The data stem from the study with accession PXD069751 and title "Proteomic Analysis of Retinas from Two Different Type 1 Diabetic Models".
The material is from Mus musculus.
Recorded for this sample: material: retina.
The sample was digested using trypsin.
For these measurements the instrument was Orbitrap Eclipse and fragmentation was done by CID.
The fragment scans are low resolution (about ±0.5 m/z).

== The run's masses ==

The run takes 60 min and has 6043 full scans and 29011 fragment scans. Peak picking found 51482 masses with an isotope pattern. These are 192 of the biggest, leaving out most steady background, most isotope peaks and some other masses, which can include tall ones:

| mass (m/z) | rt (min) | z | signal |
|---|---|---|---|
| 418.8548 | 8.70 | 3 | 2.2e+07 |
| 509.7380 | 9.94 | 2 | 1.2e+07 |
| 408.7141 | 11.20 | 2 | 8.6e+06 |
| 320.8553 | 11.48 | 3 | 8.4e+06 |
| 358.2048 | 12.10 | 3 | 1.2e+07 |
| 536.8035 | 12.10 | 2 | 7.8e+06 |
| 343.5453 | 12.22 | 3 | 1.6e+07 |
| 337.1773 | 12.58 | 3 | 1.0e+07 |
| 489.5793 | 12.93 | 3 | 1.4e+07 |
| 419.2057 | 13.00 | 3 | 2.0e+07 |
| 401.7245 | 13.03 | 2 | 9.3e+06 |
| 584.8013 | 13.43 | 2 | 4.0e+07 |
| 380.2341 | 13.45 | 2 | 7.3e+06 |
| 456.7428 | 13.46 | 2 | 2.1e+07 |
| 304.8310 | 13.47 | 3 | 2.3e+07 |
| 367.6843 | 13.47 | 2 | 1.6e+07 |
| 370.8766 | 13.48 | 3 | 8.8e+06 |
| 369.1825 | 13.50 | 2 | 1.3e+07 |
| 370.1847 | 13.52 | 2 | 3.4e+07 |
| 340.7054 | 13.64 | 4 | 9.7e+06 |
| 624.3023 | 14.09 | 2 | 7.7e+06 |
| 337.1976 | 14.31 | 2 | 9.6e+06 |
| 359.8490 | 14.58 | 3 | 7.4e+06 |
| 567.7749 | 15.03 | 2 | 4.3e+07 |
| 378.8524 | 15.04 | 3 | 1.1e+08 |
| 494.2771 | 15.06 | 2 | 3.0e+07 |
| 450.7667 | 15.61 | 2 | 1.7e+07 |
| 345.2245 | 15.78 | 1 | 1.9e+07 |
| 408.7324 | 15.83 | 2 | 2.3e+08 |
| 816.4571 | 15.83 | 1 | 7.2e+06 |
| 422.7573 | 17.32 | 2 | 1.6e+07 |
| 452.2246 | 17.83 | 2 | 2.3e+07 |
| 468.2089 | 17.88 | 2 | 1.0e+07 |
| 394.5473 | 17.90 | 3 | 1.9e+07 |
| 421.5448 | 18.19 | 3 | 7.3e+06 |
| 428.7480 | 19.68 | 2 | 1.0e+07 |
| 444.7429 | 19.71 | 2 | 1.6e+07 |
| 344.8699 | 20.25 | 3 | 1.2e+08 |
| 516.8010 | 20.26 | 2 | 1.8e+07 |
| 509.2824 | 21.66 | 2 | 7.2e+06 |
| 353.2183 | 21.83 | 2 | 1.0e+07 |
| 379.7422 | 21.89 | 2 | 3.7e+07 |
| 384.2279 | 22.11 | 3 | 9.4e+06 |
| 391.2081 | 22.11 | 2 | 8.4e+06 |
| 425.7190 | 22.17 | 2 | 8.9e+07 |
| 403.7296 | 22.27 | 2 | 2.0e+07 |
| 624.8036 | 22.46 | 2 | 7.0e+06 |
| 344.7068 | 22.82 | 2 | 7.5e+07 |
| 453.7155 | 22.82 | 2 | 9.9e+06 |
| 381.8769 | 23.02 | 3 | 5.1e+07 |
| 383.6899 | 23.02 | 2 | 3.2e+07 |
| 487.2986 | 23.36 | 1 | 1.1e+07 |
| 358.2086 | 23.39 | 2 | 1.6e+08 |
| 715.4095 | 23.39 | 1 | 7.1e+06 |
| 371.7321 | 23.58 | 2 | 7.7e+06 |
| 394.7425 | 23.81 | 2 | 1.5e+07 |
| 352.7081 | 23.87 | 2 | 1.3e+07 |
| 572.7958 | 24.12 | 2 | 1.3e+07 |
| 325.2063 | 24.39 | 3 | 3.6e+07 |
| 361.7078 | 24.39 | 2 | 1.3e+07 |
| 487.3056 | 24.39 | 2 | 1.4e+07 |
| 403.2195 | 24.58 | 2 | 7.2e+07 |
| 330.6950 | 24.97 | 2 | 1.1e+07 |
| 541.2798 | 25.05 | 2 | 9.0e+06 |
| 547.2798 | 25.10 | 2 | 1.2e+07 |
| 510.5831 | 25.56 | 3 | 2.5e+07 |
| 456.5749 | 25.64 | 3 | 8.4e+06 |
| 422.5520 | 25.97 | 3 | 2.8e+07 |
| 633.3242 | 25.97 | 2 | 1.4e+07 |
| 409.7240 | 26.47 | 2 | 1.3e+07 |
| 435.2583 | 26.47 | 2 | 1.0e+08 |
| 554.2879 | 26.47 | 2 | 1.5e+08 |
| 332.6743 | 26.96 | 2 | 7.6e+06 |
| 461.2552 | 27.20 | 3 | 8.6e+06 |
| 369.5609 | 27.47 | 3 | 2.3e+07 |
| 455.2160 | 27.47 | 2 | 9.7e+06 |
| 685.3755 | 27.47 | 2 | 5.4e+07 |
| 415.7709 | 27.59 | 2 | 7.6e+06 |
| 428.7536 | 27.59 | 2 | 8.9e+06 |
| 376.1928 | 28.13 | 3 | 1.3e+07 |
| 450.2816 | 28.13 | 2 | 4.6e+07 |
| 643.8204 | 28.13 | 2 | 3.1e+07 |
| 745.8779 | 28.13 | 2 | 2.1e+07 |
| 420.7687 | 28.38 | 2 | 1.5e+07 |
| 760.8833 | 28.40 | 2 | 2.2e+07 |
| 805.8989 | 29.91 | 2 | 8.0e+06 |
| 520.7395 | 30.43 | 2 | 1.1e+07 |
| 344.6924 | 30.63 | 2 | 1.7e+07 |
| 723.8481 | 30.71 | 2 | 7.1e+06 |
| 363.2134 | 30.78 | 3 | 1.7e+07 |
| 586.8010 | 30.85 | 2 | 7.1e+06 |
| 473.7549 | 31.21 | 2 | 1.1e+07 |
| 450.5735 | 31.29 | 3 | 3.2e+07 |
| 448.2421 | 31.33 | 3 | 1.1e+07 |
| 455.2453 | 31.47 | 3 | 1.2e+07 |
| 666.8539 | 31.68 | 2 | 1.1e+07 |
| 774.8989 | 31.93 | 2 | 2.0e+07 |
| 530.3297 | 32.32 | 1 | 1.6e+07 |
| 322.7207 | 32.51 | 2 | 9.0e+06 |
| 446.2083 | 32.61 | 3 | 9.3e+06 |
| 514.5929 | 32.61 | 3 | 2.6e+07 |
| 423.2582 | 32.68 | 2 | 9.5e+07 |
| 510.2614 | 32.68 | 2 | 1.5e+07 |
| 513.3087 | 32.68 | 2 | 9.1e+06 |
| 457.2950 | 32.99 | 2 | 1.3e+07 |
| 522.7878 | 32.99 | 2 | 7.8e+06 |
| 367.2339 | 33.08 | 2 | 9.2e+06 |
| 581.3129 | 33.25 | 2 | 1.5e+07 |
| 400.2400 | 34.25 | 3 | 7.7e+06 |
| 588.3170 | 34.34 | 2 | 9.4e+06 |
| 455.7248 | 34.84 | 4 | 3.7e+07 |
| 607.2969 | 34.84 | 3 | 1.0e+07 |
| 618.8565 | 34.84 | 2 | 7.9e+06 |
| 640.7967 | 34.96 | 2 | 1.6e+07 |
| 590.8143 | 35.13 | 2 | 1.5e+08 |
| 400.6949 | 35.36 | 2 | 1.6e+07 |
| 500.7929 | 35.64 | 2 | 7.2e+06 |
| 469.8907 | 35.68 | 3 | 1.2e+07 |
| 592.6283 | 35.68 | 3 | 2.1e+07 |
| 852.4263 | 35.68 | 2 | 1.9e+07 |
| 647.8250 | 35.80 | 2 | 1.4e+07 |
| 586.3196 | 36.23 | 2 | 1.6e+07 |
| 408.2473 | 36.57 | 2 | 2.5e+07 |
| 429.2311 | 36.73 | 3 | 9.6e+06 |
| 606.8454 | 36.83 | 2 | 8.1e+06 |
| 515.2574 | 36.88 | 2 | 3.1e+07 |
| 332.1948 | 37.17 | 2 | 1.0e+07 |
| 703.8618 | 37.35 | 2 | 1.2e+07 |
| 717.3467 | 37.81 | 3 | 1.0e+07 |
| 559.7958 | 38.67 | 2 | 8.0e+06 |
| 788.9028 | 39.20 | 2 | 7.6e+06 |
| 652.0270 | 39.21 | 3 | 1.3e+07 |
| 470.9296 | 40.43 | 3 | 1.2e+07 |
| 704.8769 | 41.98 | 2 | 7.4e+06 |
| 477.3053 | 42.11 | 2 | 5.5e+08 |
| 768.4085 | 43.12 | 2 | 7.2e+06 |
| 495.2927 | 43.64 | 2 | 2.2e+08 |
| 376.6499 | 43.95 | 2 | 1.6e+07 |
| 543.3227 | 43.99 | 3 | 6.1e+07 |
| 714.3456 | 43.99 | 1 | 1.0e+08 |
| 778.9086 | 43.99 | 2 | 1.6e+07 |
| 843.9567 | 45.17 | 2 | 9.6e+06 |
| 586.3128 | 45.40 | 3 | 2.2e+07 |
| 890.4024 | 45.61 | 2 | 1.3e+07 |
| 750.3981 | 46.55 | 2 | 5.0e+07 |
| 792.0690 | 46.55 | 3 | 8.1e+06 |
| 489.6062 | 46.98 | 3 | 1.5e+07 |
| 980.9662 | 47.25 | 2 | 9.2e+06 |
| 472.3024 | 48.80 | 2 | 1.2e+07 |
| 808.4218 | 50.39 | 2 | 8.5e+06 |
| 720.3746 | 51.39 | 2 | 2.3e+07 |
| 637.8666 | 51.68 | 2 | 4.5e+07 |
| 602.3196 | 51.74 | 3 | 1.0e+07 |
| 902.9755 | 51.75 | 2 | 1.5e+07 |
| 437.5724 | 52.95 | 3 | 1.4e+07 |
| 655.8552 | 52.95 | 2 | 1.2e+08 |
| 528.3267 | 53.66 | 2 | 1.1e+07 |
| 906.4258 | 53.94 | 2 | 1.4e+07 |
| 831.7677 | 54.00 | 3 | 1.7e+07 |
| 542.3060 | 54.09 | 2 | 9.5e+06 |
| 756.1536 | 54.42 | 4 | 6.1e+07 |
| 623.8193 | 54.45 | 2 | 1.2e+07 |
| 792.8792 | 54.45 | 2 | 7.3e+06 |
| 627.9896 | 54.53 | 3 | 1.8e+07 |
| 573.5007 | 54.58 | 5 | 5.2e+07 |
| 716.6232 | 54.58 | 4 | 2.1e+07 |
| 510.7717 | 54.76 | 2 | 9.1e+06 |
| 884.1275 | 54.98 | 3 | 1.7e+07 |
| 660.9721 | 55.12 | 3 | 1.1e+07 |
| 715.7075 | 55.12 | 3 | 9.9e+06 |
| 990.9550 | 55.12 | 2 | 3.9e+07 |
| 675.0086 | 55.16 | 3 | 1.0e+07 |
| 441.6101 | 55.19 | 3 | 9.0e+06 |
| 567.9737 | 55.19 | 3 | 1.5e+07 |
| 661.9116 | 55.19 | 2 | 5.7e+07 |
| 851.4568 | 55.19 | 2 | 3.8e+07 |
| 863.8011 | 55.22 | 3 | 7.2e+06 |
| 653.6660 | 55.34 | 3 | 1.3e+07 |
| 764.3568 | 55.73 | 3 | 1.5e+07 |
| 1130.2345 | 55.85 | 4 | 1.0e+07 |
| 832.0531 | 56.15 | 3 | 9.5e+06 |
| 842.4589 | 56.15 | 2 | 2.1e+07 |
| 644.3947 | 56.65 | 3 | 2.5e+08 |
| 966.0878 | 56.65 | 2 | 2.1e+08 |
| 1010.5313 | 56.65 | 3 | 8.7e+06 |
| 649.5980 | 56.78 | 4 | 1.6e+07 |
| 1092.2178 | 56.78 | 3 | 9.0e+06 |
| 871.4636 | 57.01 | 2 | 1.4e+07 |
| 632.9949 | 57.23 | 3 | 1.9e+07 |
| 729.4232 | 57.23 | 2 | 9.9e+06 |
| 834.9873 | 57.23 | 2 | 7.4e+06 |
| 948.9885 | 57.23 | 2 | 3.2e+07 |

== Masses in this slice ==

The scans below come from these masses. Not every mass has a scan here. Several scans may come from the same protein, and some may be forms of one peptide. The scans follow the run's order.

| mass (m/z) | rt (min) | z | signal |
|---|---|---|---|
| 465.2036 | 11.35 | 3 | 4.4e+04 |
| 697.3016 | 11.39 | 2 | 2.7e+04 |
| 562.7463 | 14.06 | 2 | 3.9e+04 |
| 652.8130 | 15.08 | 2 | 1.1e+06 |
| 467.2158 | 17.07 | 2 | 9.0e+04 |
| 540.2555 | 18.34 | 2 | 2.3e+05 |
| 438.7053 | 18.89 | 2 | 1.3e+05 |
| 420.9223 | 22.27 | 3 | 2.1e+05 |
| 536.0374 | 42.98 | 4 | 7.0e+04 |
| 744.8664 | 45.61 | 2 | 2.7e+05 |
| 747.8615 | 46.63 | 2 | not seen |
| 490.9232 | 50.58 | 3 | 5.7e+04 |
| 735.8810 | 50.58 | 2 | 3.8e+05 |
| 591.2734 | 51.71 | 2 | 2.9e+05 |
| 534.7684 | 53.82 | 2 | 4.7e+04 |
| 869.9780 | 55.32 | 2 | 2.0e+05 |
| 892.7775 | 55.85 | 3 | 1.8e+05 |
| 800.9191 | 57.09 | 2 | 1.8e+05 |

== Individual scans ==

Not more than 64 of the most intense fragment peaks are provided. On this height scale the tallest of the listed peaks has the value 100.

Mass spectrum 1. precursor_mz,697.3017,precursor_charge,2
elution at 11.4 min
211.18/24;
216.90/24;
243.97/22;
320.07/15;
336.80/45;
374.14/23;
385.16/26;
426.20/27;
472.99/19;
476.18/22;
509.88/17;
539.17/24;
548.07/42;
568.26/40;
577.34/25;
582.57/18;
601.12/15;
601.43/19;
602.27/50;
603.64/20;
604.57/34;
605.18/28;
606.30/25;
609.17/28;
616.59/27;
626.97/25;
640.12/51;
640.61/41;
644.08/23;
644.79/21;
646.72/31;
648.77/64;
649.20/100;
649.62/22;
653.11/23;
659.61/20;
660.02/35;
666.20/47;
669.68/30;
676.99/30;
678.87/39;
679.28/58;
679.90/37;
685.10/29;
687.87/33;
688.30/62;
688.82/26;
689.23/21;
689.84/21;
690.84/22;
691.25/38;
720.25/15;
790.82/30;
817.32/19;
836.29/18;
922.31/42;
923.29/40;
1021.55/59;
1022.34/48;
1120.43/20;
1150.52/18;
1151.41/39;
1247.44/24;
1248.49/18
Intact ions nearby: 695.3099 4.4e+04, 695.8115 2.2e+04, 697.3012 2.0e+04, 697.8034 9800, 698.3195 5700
Ion assignments: 688.30 prec-H2O^2, 1021.55 y9, 640.12 y11^2, 922.31 y8, 605.18 y5, 1247.44 b11, 243.97 b2, 476.18 y4, 817.32 y7-H2O, 1150.52 y10, 1248.49 b11 iso1, 720.25 y6
Interpretation: DKEVSDDEAEEK
Confidence: 0.90
Protein: Heat shock protein HSP 90-alpha (Hsp90aa1, P07901)

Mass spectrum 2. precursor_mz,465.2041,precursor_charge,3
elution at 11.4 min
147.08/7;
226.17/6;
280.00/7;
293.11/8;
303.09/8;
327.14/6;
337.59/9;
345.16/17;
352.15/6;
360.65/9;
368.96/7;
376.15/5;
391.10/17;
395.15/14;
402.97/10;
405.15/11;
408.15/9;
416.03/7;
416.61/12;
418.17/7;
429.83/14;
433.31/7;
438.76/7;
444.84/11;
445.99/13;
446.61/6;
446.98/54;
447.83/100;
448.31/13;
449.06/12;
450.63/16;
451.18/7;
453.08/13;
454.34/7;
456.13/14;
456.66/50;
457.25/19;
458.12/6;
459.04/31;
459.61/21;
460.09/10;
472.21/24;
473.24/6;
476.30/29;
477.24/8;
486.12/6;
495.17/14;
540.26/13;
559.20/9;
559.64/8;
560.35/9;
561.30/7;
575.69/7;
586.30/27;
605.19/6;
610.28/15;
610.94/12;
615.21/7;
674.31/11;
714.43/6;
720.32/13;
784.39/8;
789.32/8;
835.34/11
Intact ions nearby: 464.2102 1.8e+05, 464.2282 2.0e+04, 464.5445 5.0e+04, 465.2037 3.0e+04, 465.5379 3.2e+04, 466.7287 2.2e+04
Same neutral mass as scan 1, at another charge and at about the same time. Shared peaks include scan 1's y4, y5 and y6.
Ion assignments: 476.30 y4, 472.21 b4, 345.16 a3, 395.15 b7^2, 495.17 b9^2, 720.32 y6, 405.15 y3, 674.31 b6, 835.34 y7, 337.59 b6^2, 559.20 b5, 360.65 y6^2, 477.24 y4 iso1, 789.32 b7, 454.34 b4-H2O, 147.08 y1, 575.69 y10^2, 418.17 y7^2, 605.19 y5, 473.24 b4 iso1, 226.17 b2-H2O
Interpretation: DKEVSDDEAEEK
Confidence: 0.99
Protein: Heat shock protein HSP 90-alpha (Hsp90aa1, P07901)

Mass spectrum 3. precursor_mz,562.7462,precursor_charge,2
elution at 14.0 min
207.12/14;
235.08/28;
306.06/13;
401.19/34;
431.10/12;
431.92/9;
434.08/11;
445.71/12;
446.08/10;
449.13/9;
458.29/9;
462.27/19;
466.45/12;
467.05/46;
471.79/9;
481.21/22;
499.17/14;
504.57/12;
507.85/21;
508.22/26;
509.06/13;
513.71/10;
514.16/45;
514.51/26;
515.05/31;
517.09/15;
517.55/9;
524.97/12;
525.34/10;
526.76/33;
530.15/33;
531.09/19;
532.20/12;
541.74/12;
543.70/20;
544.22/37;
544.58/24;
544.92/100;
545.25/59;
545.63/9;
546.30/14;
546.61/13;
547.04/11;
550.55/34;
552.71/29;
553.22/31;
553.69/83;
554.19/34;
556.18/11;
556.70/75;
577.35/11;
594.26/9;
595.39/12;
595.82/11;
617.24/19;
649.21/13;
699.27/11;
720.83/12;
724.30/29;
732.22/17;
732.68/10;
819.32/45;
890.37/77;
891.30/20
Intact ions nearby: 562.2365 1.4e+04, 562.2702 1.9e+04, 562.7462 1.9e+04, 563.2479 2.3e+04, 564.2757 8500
Ion assignments: 553.69 prec-H2O^2, 890.37 y8, 819.32 y7, 401.19 y3, 530.15 y4, 724.30 b7, 235.08 b2, 508.22 b5, 481.21 y9^2, 891.30 y8 iso1, 617.24 y5, 732.22 y6, 207.12 a2, 306.06 b3, 445.71 y8^2
Interpretation: YAASDSEPER
Confidence: 0.99
Protein: Caskin-1 (Caskin1, Q6P9K8)

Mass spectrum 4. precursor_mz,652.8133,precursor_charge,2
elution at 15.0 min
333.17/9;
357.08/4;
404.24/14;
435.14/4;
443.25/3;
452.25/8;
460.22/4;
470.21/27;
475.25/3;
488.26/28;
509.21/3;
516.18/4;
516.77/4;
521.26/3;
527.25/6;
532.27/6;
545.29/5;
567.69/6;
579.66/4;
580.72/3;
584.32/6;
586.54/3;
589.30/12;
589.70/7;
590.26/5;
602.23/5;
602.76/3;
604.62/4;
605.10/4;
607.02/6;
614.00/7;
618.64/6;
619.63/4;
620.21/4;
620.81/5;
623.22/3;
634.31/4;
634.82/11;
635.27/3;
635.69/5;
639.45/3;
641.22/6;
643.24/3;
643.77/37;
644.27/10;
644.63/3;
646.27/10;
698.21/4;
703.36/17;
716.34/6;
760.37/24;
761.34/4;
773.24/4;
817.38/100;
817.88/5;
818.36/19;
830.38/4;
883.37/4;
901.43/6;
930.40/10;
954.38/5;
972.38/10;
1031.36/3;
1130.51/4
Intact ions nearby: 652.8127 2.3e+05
Ion assignments: 817.38 y11, 643.77 prec-H2O^2, 488.26 b5, 470.21 b5-H2O, 760.37 y10, 703.36 y9, 404.24 y4, 589.30 y7, 930.40 y12, 646.27 y8, 972.38 b13, 333.17 y3, 527.25 b6-H2O, 901.43 b12, 641.22 b8-H2O, 584.32 b7-H2O, 532.27 y6, 716.34 b9, 602.23 b7, 954.38 b13-H2O, 545.29 b6, 883.37 b12-H2O, 698.21 b9-H2O, 830.38 b11, 357.08 b4-H2O, 761.34 y10 iso1, 460.22 a5, 1130.51 b15, 475.25 y5
Interpretation: GSETLGGGGGGAAGTR
Confidence: 0.99
Protein: Sodium- and chloride-dependent GABA transporter 3 (Slc6a11, P31650)

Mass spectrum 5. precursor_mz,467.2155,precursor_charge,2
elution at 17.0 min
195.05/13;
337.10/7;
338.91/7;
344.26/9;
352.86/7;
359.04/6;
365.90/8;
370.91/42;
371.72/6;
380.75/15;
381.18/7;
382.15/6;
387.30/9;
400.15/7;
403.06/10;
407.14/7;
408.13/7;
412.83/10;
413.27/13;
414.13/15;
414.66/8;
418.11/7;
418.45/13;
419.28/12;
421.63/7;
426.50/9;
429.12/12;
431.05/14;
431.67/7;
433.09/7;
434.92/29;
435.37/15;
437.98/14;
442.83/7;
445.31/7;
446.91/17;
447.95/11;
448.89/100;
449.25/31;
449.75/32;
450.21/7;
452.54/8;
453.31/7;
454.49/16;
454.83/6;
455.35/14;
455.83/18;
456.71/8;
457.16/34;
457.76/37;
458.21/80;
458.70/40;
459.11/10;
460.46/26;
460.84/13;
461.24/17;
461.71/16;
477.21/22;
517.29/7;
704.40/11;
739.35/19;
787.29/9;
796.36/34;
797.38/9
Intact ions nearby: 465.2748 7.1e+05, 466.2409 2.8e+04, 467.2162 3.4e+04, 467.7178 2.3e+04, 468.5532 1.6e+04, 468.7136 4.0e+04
Ion assignments: 458.21 prec-H2O^2, 796.36 y7, 457.16 b4, 477.21 y4, 739.35 y6, 195.05 b2, 797.38 y7 iso1, 787.29 b7
Interpretation: HGFDVC[Carbamidomethyl]AK
Confidence: 0.98
Protein: Solute carrier family 12 member 5 (Slc12a5, Q91V14)

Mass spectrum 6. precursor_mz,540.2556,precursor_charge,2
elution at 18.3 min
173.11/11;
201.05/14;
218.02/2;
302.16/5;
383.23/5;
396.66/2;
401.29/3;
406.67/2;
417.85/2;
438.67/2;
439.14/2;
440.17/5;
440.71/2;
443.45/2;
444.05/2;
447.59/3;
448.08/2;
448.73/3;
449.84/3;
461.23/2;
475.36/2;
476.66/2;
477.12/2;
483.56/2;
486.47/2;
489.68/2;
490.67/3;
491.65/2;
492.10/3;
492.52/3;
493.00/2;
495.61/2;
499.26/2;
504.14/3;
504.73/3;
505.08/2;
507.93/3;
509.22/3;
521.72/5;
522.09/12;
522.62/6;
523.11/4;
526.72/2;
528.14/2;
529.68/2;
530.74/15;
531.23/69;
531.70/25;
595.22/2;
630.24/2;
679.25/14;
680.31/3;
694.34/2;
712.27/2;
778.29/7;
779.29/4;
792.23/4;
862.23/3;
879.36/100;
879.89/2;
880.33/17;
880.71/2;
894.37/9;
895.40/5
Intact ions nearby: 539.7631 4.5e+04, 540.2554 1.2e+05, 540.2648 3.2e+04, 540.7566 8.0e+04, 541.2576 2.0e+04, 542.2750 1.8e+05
Ion assignments: 879.36 y8, 531.23 prec-H2O^2, 679.25 y6, 201.05 b2, 173.11 a2, 778.29 y7, 302.16 b3, 440.17 y8^2, 383.23 b4-H2O, 779.29 y7 iso1, 401.29 b4, 680.31 y6 iso1, 630.24 b6, 218.02 y2
Interpretation: TVTVNDCEAK
Confidence: 0.99
Protein: Sodium- and chloride-dependent GABA transporter 3 (Slc6a11, P31650)

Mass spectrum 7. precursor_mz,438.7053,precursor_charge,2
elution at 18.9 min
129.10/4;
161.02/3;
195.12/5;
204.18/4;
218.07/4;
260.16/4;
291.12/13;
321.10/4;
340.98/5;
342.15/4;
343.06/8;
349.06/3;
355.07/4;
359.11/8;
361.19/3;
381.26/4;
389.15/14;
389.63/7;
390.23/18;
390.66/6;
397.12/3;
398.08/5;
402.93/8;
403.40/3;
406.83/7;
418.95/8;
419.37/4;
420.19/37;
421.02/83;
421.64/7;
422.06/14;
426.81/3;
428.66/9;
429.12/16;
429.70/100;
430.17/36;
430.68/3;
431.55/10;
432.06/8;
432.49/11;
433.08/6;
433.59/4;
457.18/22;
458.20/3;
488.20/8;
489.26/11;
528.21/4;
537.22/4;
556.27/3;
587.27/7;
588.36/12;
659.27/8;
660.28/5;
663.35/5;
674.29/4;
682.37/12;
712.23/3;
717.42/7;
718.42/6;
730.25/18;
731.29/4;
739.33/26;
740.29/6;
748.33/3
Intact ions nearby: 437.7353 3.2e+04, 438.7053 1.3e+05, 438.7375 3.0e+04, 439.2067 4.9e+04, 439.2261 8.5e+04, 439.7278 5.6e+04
Relative to scan 5, the neutral mass is about 57.02 Da lighter. Recurring here: scan 5's b2 and b4. Moved by the same mass: that scan's b7 to 730.25, y4 to 420.19, y6 to 682.37, y7 to 739.33.
Ion assignments: 429.70 prec-H2O^2, 420.19 y4, 739.33 y7, 457.18 b4, 730.25 b7, 682.37 y6, 659.27 b6, 740.29 y7 iso1, 195.12 b2, 660.28 b6 iso1, 321.10 y3, 528.21 a5, 218.07 y2, 731.29 b7 iso1, 129.10 y1-H2O, 556.27 b5, 712.23 b7-H2O, 458.20 b4 iso1
Interpretation: HGFDVCAK
Confidence: 0.99
Protein: Solute carrier family 12 member 5 (Slc12a5, Q91V14)

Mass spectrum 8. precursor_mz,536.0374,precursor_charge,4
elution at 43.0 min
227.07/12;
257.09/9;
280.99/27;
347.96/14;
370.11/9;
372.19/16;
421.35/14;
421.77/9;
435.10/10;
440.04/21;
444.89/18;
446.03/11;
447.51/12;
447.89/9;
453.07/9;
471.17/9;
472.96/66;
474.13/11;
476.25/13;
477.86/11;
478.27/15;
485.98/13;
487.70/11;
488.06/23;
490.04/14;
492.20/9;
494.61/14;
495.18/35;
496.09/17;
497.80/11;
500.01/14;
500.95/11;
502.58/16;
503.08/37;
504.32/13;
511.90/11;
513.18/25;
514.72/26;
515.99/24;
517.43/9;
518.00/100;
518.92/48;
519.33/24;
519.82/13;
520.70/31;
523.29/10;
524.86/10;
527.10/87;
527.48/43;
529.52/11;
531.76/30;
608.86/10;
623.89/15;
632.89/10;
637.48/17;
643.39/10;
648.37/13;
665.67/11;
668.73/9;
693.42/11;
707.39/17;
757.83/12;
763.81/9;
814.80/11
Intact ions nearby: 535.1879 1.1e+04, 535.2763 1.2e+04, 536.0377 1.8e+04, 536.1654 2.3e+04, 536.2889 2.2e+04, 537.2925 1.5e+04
Ion assignments: 495.18 b4, 531.76 prec-H2O^4, 370.11 a3
Interpretation: WPNPDAPISSTFELINVIK
Confidence: 0.60
Protein: Receptor-type tyrosine-protein phosphatase gamma (Ptprg, Q05909), if the peptide is right

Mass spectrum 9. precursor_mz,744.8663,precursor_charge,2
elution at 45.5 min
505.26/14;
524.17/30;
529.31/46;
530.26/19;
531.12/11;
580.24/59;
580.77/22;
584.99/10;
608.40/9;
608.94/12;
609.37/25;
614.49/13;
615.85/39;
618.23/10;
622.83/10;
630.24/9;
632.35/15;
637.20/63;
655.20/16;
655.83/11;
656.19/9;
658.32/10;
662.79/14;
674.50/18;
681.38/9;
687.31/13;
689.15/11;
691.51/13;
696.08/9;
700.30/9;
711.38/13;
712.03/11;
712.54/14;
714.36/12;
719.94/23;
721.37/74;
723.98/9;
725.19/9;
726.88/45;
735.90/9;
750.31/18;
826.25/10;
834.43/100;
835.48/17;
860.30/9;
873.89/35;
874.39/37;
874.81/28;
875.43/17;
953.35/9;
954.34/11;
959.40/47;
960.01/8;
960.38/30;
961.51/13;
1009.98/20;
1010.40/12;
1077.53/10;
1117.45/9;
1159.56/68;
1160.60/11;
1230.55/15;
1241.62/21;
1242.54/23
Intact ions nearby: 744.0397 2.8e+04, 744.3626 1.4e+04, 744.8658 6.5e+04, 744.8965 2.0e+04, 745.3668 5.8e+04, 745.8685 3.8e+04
Ion assignments: 834.43 y7, 721.37 y6, 1159.56 y10, 637.20 b6-H2O, 580.24 y10^2, 615.85 y11^2, 524.17 b5-H2O, 1241.62 b11, 750.31 b7-H2O, 835.48 y7 iso1, 655.20 b6, 1230.55 y11, 505.26 y4, 1160.60 y10 iso1, 618.23 y5, 735.90 prec-H2O^2
Interpretation: EEAPDILCLQETK
Confidence: 0.99
Protein: DNA repair nuclease/redox regulator APEX1 (Apex1, P28352)

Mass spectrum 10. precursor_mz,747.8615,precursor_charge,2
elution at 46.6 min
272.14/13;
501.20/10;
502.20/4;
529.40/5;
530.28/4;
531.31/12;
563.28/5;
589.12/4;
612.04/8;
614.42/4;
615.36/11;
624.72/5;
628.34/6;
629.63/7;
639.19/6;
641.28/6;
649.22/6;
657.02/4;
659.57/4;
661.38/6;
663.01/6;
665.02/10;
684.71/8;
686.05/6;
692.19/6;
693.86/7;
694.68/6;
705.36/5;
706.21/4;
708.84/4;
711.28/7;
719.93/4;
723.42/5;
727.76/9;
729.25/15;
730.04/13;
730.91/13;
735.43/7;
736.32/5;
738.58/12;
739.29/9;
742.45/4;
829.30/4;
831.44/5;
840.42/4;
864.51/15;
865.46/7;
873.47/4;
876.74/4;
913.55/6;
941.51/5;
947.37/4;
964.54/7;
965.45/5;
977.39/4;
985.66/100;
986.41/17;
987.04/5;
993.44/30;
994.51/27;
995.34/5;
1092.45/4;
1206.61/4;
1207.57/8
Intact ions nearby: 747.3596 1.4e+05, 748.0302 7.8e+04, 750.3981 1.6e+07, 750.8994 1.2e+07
Ion assignments: 501.20 y4, 502.20 y4 iso1, 977.39 b8-NH3
Interpretation: AFPFRC[Carbamidomethyl]SQPQEK
Confidence: 0.80
Protein: DEAH (Asp-Glu-Ala-His) box polypeptide 37 (Dhx37, Q6NZL1), if the peptide is right

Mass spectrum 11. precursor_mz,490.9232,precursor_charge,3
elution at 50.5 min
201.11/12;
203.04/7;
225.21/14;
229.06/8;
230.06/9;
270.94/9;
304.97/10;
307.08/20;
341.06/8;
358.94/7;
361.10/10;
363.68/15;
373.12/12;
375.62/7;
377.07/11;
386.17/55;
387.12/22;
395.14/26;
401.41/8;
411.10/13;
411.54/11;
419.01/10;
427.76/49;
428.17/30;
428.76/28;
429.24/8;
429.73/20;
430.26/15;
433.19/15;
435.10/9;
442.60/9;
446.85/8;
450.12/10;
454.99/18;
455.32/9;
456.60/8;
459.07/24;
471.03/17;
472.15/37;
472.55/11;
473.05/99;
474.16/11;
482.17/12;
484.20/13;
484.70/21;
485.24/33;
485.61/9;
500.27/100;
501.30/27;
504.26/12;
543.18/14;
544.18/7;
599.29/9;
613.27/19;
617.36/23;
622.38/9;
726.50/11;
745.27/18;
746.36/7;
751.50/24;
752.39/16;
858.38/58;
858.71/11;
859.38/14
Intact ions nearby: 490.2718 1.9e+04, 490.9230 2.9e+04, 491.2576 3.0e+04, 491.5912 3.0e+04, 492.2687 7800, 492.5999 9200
Ion assignments: 500.27 y4, 858.38 b8, 386.17 y3, 427.76 y7^2, 485.24 prec-H2O^3, 501.30 y4 iso1, 613.27 y5, 745.27 b7, 363.68 y6^2, 543.18 b10^2, 482.17 y4-H2O, 373.12 b7^2, 377.07 a4, 746.36 b7 iso1, 203.04 b2
Interpretation: SDDSVIQLLNPNR
Confidence: 0.99
Protein: Cell adhesion molecule 1 (Cadm1, Q8R5M8)

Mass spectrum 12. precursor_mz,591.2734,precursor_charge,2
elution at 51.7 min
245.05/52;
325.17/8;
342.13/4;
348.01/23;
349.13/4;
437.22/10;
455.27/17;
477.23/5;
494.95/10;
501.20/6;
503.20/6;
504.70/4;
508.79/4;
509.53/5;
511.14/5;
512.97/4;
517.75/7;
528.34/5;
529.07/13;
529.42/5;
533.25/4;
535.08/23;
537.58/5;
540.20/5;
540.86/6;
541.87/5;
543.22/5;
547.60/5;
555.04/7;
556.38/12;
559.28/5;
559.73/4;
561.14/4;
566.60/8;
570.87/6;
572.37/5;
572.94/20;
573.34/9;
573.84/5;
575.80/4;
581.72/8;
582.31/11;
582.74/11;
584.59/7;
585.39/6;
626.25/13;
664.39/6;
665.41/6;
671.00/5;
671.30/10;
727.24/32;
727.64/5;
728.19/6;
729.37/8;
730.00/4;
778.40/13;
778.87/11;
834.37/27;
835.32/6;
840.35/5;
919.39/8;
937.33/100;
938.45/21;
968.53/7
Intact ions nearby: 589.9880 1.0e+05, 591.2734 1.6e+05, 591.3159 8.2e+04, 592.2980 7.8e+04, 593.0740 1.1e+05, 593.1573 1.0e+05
Ion assignments: 937.33 b8, 245.05 y2, 727.24 y6, 834.37 b7, 348.01 y3, 938.45 b8 iso1, 455.27 b4, 626.25 y5, 556.38 b5, 582.31 prec-H2O^2, 437.22 b4-H2O, 671.30 b6, 919.39 b8-H2O, 835.32 b7 iso1, 511.14 y4, 840.35 y7, 528.34 a5, 342.13 b3
Interpretation: EVLITDYCPE
Confidence: 0.99
Protein: Odorant-binding protein 1a (Obp1a, Q9D3H2)

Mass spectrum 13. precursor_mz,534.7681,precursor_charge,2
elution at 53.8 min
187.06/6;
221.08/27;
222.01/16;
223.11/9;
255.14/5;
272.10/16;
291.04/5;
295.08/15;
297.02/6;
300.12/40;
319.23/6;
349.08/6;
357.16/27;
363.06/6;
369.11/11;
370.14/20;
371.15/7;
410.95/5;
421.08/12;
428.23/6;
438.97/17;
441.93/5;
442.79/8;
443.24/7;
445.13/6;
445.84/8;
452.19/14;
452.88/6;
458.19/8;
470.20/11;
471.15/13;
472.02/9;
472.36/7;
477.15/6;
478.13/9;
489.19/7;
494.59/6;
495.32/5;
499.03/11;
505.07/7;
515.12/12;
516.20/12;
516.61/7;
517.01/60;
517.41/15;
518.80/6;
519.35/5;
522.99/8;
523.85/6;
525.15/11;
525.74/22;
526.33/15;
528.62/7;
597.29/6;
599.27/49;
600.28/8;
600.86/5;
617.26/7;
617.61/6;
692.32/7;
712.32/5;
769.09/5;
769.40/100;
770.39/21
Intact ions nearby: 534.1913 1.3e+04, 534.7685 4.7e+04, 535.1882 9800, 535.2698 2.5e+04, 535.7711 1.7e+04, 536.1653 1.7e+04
Ion assignments: 769.40 y7, 599.27 y5, 300.12 b2, 357.16 b3, 525.74 prec-H2O^2, 770.39 y7 iso1, 272.10 a2, 452.19 y4, 470.20 b4, 478.13 y8^2, 600.28 y5 iso1, 692.32 a6, 617.26 b5, 349.08 y3, 712.32 y6
Interpretation: LWGLFCSSR
Confidence: 0.99
Protein: Solute carrier family 12 member 5 (Slc12a5, Q91V14)

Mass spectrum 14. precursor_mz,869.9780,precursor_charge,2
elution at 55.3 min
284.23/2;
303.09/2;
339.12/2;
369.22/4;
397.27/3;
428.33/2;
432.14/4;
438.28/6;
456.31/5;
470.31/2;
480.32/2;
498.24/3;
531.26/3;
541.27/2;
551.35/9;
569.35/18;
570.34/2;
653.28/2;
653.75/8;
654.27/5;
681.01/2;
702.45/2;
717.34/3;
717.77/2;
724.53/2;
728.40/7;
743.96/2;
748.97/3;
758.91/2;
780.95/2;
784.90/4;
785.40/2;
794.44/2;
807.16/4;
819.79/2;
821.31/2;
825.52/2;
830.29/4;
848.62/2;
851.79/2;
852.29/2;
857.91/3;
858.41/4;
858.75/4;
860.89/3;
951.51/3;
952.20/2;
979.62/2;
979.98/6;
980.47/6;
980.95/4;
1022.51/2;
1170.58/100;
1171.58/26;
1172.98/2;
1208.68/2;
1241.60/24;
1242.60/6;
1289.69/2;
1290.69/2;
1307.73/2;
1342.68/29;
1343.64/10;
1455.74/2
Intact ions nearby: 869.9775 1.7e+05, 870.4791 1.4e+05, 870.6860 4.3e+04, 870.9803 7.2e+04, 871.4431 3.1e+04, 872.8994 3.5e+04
Ion assignments: 1170.58 y10, 1342.68 y12, 1171.58 y10 iso1, 1241.60 y11, 569.35 b6, 1343.64 y12 iso1, 551.35 b6-H2O, 728.40 y13^2, 1242.60 y11 iso1, 432.14 y4, 830.29 y7, 784.90 y14^2, 369.22 a4, 397.27 b4, 531.26 y5, 717.34 y6, 498.24 b5, 1307.73 b12, 284.23 b3, 570.34 b6 iso1, 541.27 a6, 1022.51 b10, 1208.68 b11, 470.31 a5, 1455.74 y13, 794.44 b8, 480.32 b5-H2O, 1289.69 b12-H2O
Interpretation: VALITAPQDLWVEAGR
Confidence: 0.99
Protein: Retinal guanylyl cyclase 1 (Gucy2e, P52785)

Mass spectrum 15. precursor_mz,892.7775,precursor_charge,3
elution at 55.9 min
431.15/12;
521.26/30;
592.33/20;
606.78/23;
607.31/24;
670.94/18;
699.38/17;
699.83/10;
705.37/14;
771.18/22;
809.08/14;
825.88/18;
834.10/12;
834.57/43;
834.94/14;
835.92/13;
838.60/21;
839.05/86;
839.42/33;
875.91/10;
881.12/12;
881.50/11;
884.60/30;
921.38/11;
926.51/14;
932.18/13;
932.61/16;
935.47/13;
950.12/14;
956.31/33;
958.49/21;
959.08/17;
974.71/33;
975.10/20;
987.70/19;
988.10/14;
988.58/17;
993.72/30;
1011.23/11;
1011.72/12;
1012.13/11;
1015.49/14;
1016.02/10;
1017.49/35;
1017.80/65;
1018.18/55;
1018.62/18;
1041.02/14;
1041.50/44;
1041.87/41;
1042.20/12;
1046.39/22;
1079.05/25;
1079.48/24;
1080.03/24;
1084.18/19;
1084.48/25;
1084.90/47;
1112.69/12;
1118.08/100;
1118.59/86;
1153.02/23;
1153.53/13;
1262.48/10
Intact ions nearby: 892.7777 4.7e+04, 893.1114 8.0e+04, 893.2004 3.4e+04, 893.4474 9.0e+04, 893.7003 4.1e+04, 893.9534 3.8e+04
Ion assignments: 1079.05 y19^2, 958.49 y17^2, 987.70 y8, 699.38 y12^2
Interpretation: EGDAFELTCEAIGKPQPVMVTWVR
Confidence: 0.60
Protein: Cell adhesion molecule 1 (Cadm1, Q8R5M8), if the peptide is right

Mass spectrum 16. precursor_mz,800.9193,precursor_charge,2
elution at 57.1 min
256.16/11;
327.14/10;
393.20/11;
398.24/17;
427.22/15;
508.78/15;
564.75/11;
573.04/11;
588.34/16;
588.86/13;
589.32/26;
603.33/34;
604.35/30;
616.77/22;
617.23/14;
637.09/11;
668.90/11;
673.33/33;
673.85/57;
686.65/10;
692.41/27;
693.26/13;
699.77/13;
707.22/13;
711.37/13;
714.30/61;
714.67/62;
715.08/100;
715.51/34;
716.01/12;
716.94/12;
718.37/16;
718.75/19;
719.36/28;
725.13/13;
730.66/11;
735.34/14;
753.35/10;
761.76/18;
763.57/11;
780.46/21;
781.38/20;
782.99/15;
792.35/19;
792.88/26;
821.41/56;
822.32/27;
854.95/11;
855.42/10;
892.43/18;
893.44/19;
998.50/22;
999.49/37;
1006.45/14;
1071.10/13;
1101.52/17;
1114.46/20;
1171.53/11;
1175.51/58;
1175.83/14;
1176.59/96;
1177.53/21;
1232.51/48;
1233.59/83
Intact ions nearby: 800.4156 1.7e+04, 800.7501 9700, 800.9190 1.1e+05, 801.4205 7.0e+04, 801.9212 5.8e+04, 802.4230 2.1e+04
Ion assignments: 1175.51 y10, 821.41 y7, 1232.51 y11, 603.33 y5, 673.33 y12^2, 822.32 y7 iso1, 616.77 y11^2, 998.50 b10, 780.46 b8, 892.43 y8, 398.24 a5, 718.37 y6, 588.34 y10^2, 256.16 b3, 393.20 y3, 855.42 a9
Interpretation: VGVLGPWACDPIFAR
Confidence: 0.99
Protein: Retinal guanylyl cyclase 1 (Gucy2e, P52785)

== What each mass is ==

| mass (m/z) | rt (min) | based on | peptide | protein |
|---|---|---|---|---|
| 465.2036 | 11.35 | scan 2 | DKEVSDDEAEEK | Hsp90aa1 |
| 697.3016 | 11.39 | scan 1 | DKEVSDDEAEEK | Hsp90aa1 |
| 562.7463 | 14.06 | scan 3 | YAASDSEPER | Caskin1 |
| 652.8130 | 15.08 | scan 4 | GSETLGGGGGGAAGTR | Slc6a11 |
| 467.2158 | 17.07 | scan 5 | HGFDVC[Carbamidomethyl]AK | Slc12a5 |
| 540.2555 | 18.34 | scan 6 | TVTVNDCEAK | Slc6a11 |
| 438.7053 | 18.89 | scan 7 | HGFDVCAK | Slc12a5 |
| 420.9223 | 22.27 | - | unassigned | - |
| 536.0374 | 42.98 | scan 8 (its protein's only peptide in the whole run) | WPNPDAPISSTFELINVIK (uncertain) | Ptprg, if the peptide is right (rests on one peptide) |
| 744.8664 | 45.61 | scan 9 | EEAPDILCLQETK | Apex1 |
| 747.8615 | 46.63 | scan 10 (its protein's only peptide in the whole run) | AFPFRC[Carbamidomethyl]SQPQEK (uncertain) | Dhx37, if the peptide is right (rests on one peptide) |
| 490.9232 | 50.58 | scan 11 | SDDSVIQLLNPNR | Cadm1 |
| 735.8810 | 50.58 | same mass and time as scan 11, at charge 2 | SDDSVIQLLNPNR | Cadm1 |
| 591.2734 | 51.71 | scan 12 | EVLITDYCPE | Obp1a |
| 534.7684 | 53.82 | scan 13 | LWGLFCSSR | Slc12a5 |
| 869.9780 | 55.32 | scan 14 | VALITAPQDLWVEAGR | Gucy2e |
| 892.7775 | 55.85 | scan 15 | EGDAFELTCEAIGKPQPVMVTWVR (uncertain) | Cadm1, if the peptide is right |
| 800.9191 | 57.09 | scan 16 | VGVLGPWACDPIFAR | Gucy2e |

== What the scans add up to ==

- Scans 4 and 6: 2 peptides of Sodium- and chloride-dependent GABA transporter 3 (Slc6a11, P31650). These scans cover residues 20-35 and 601-610 of its 627 residues.
- Scans 5, 7 and 13: 2 peptides of Solute carrier family 12 member 5 (Slc12a5, Q91V14). These scans cover residues 320-327 and 340-348 of its 1138 residues.
- Scans 14 and 16: 2 peptides of Retinal guanylyl cyclase 1 (Gucy2e, P52785). These scans cover residues 59-73 and 187-202 of its 1108 residues.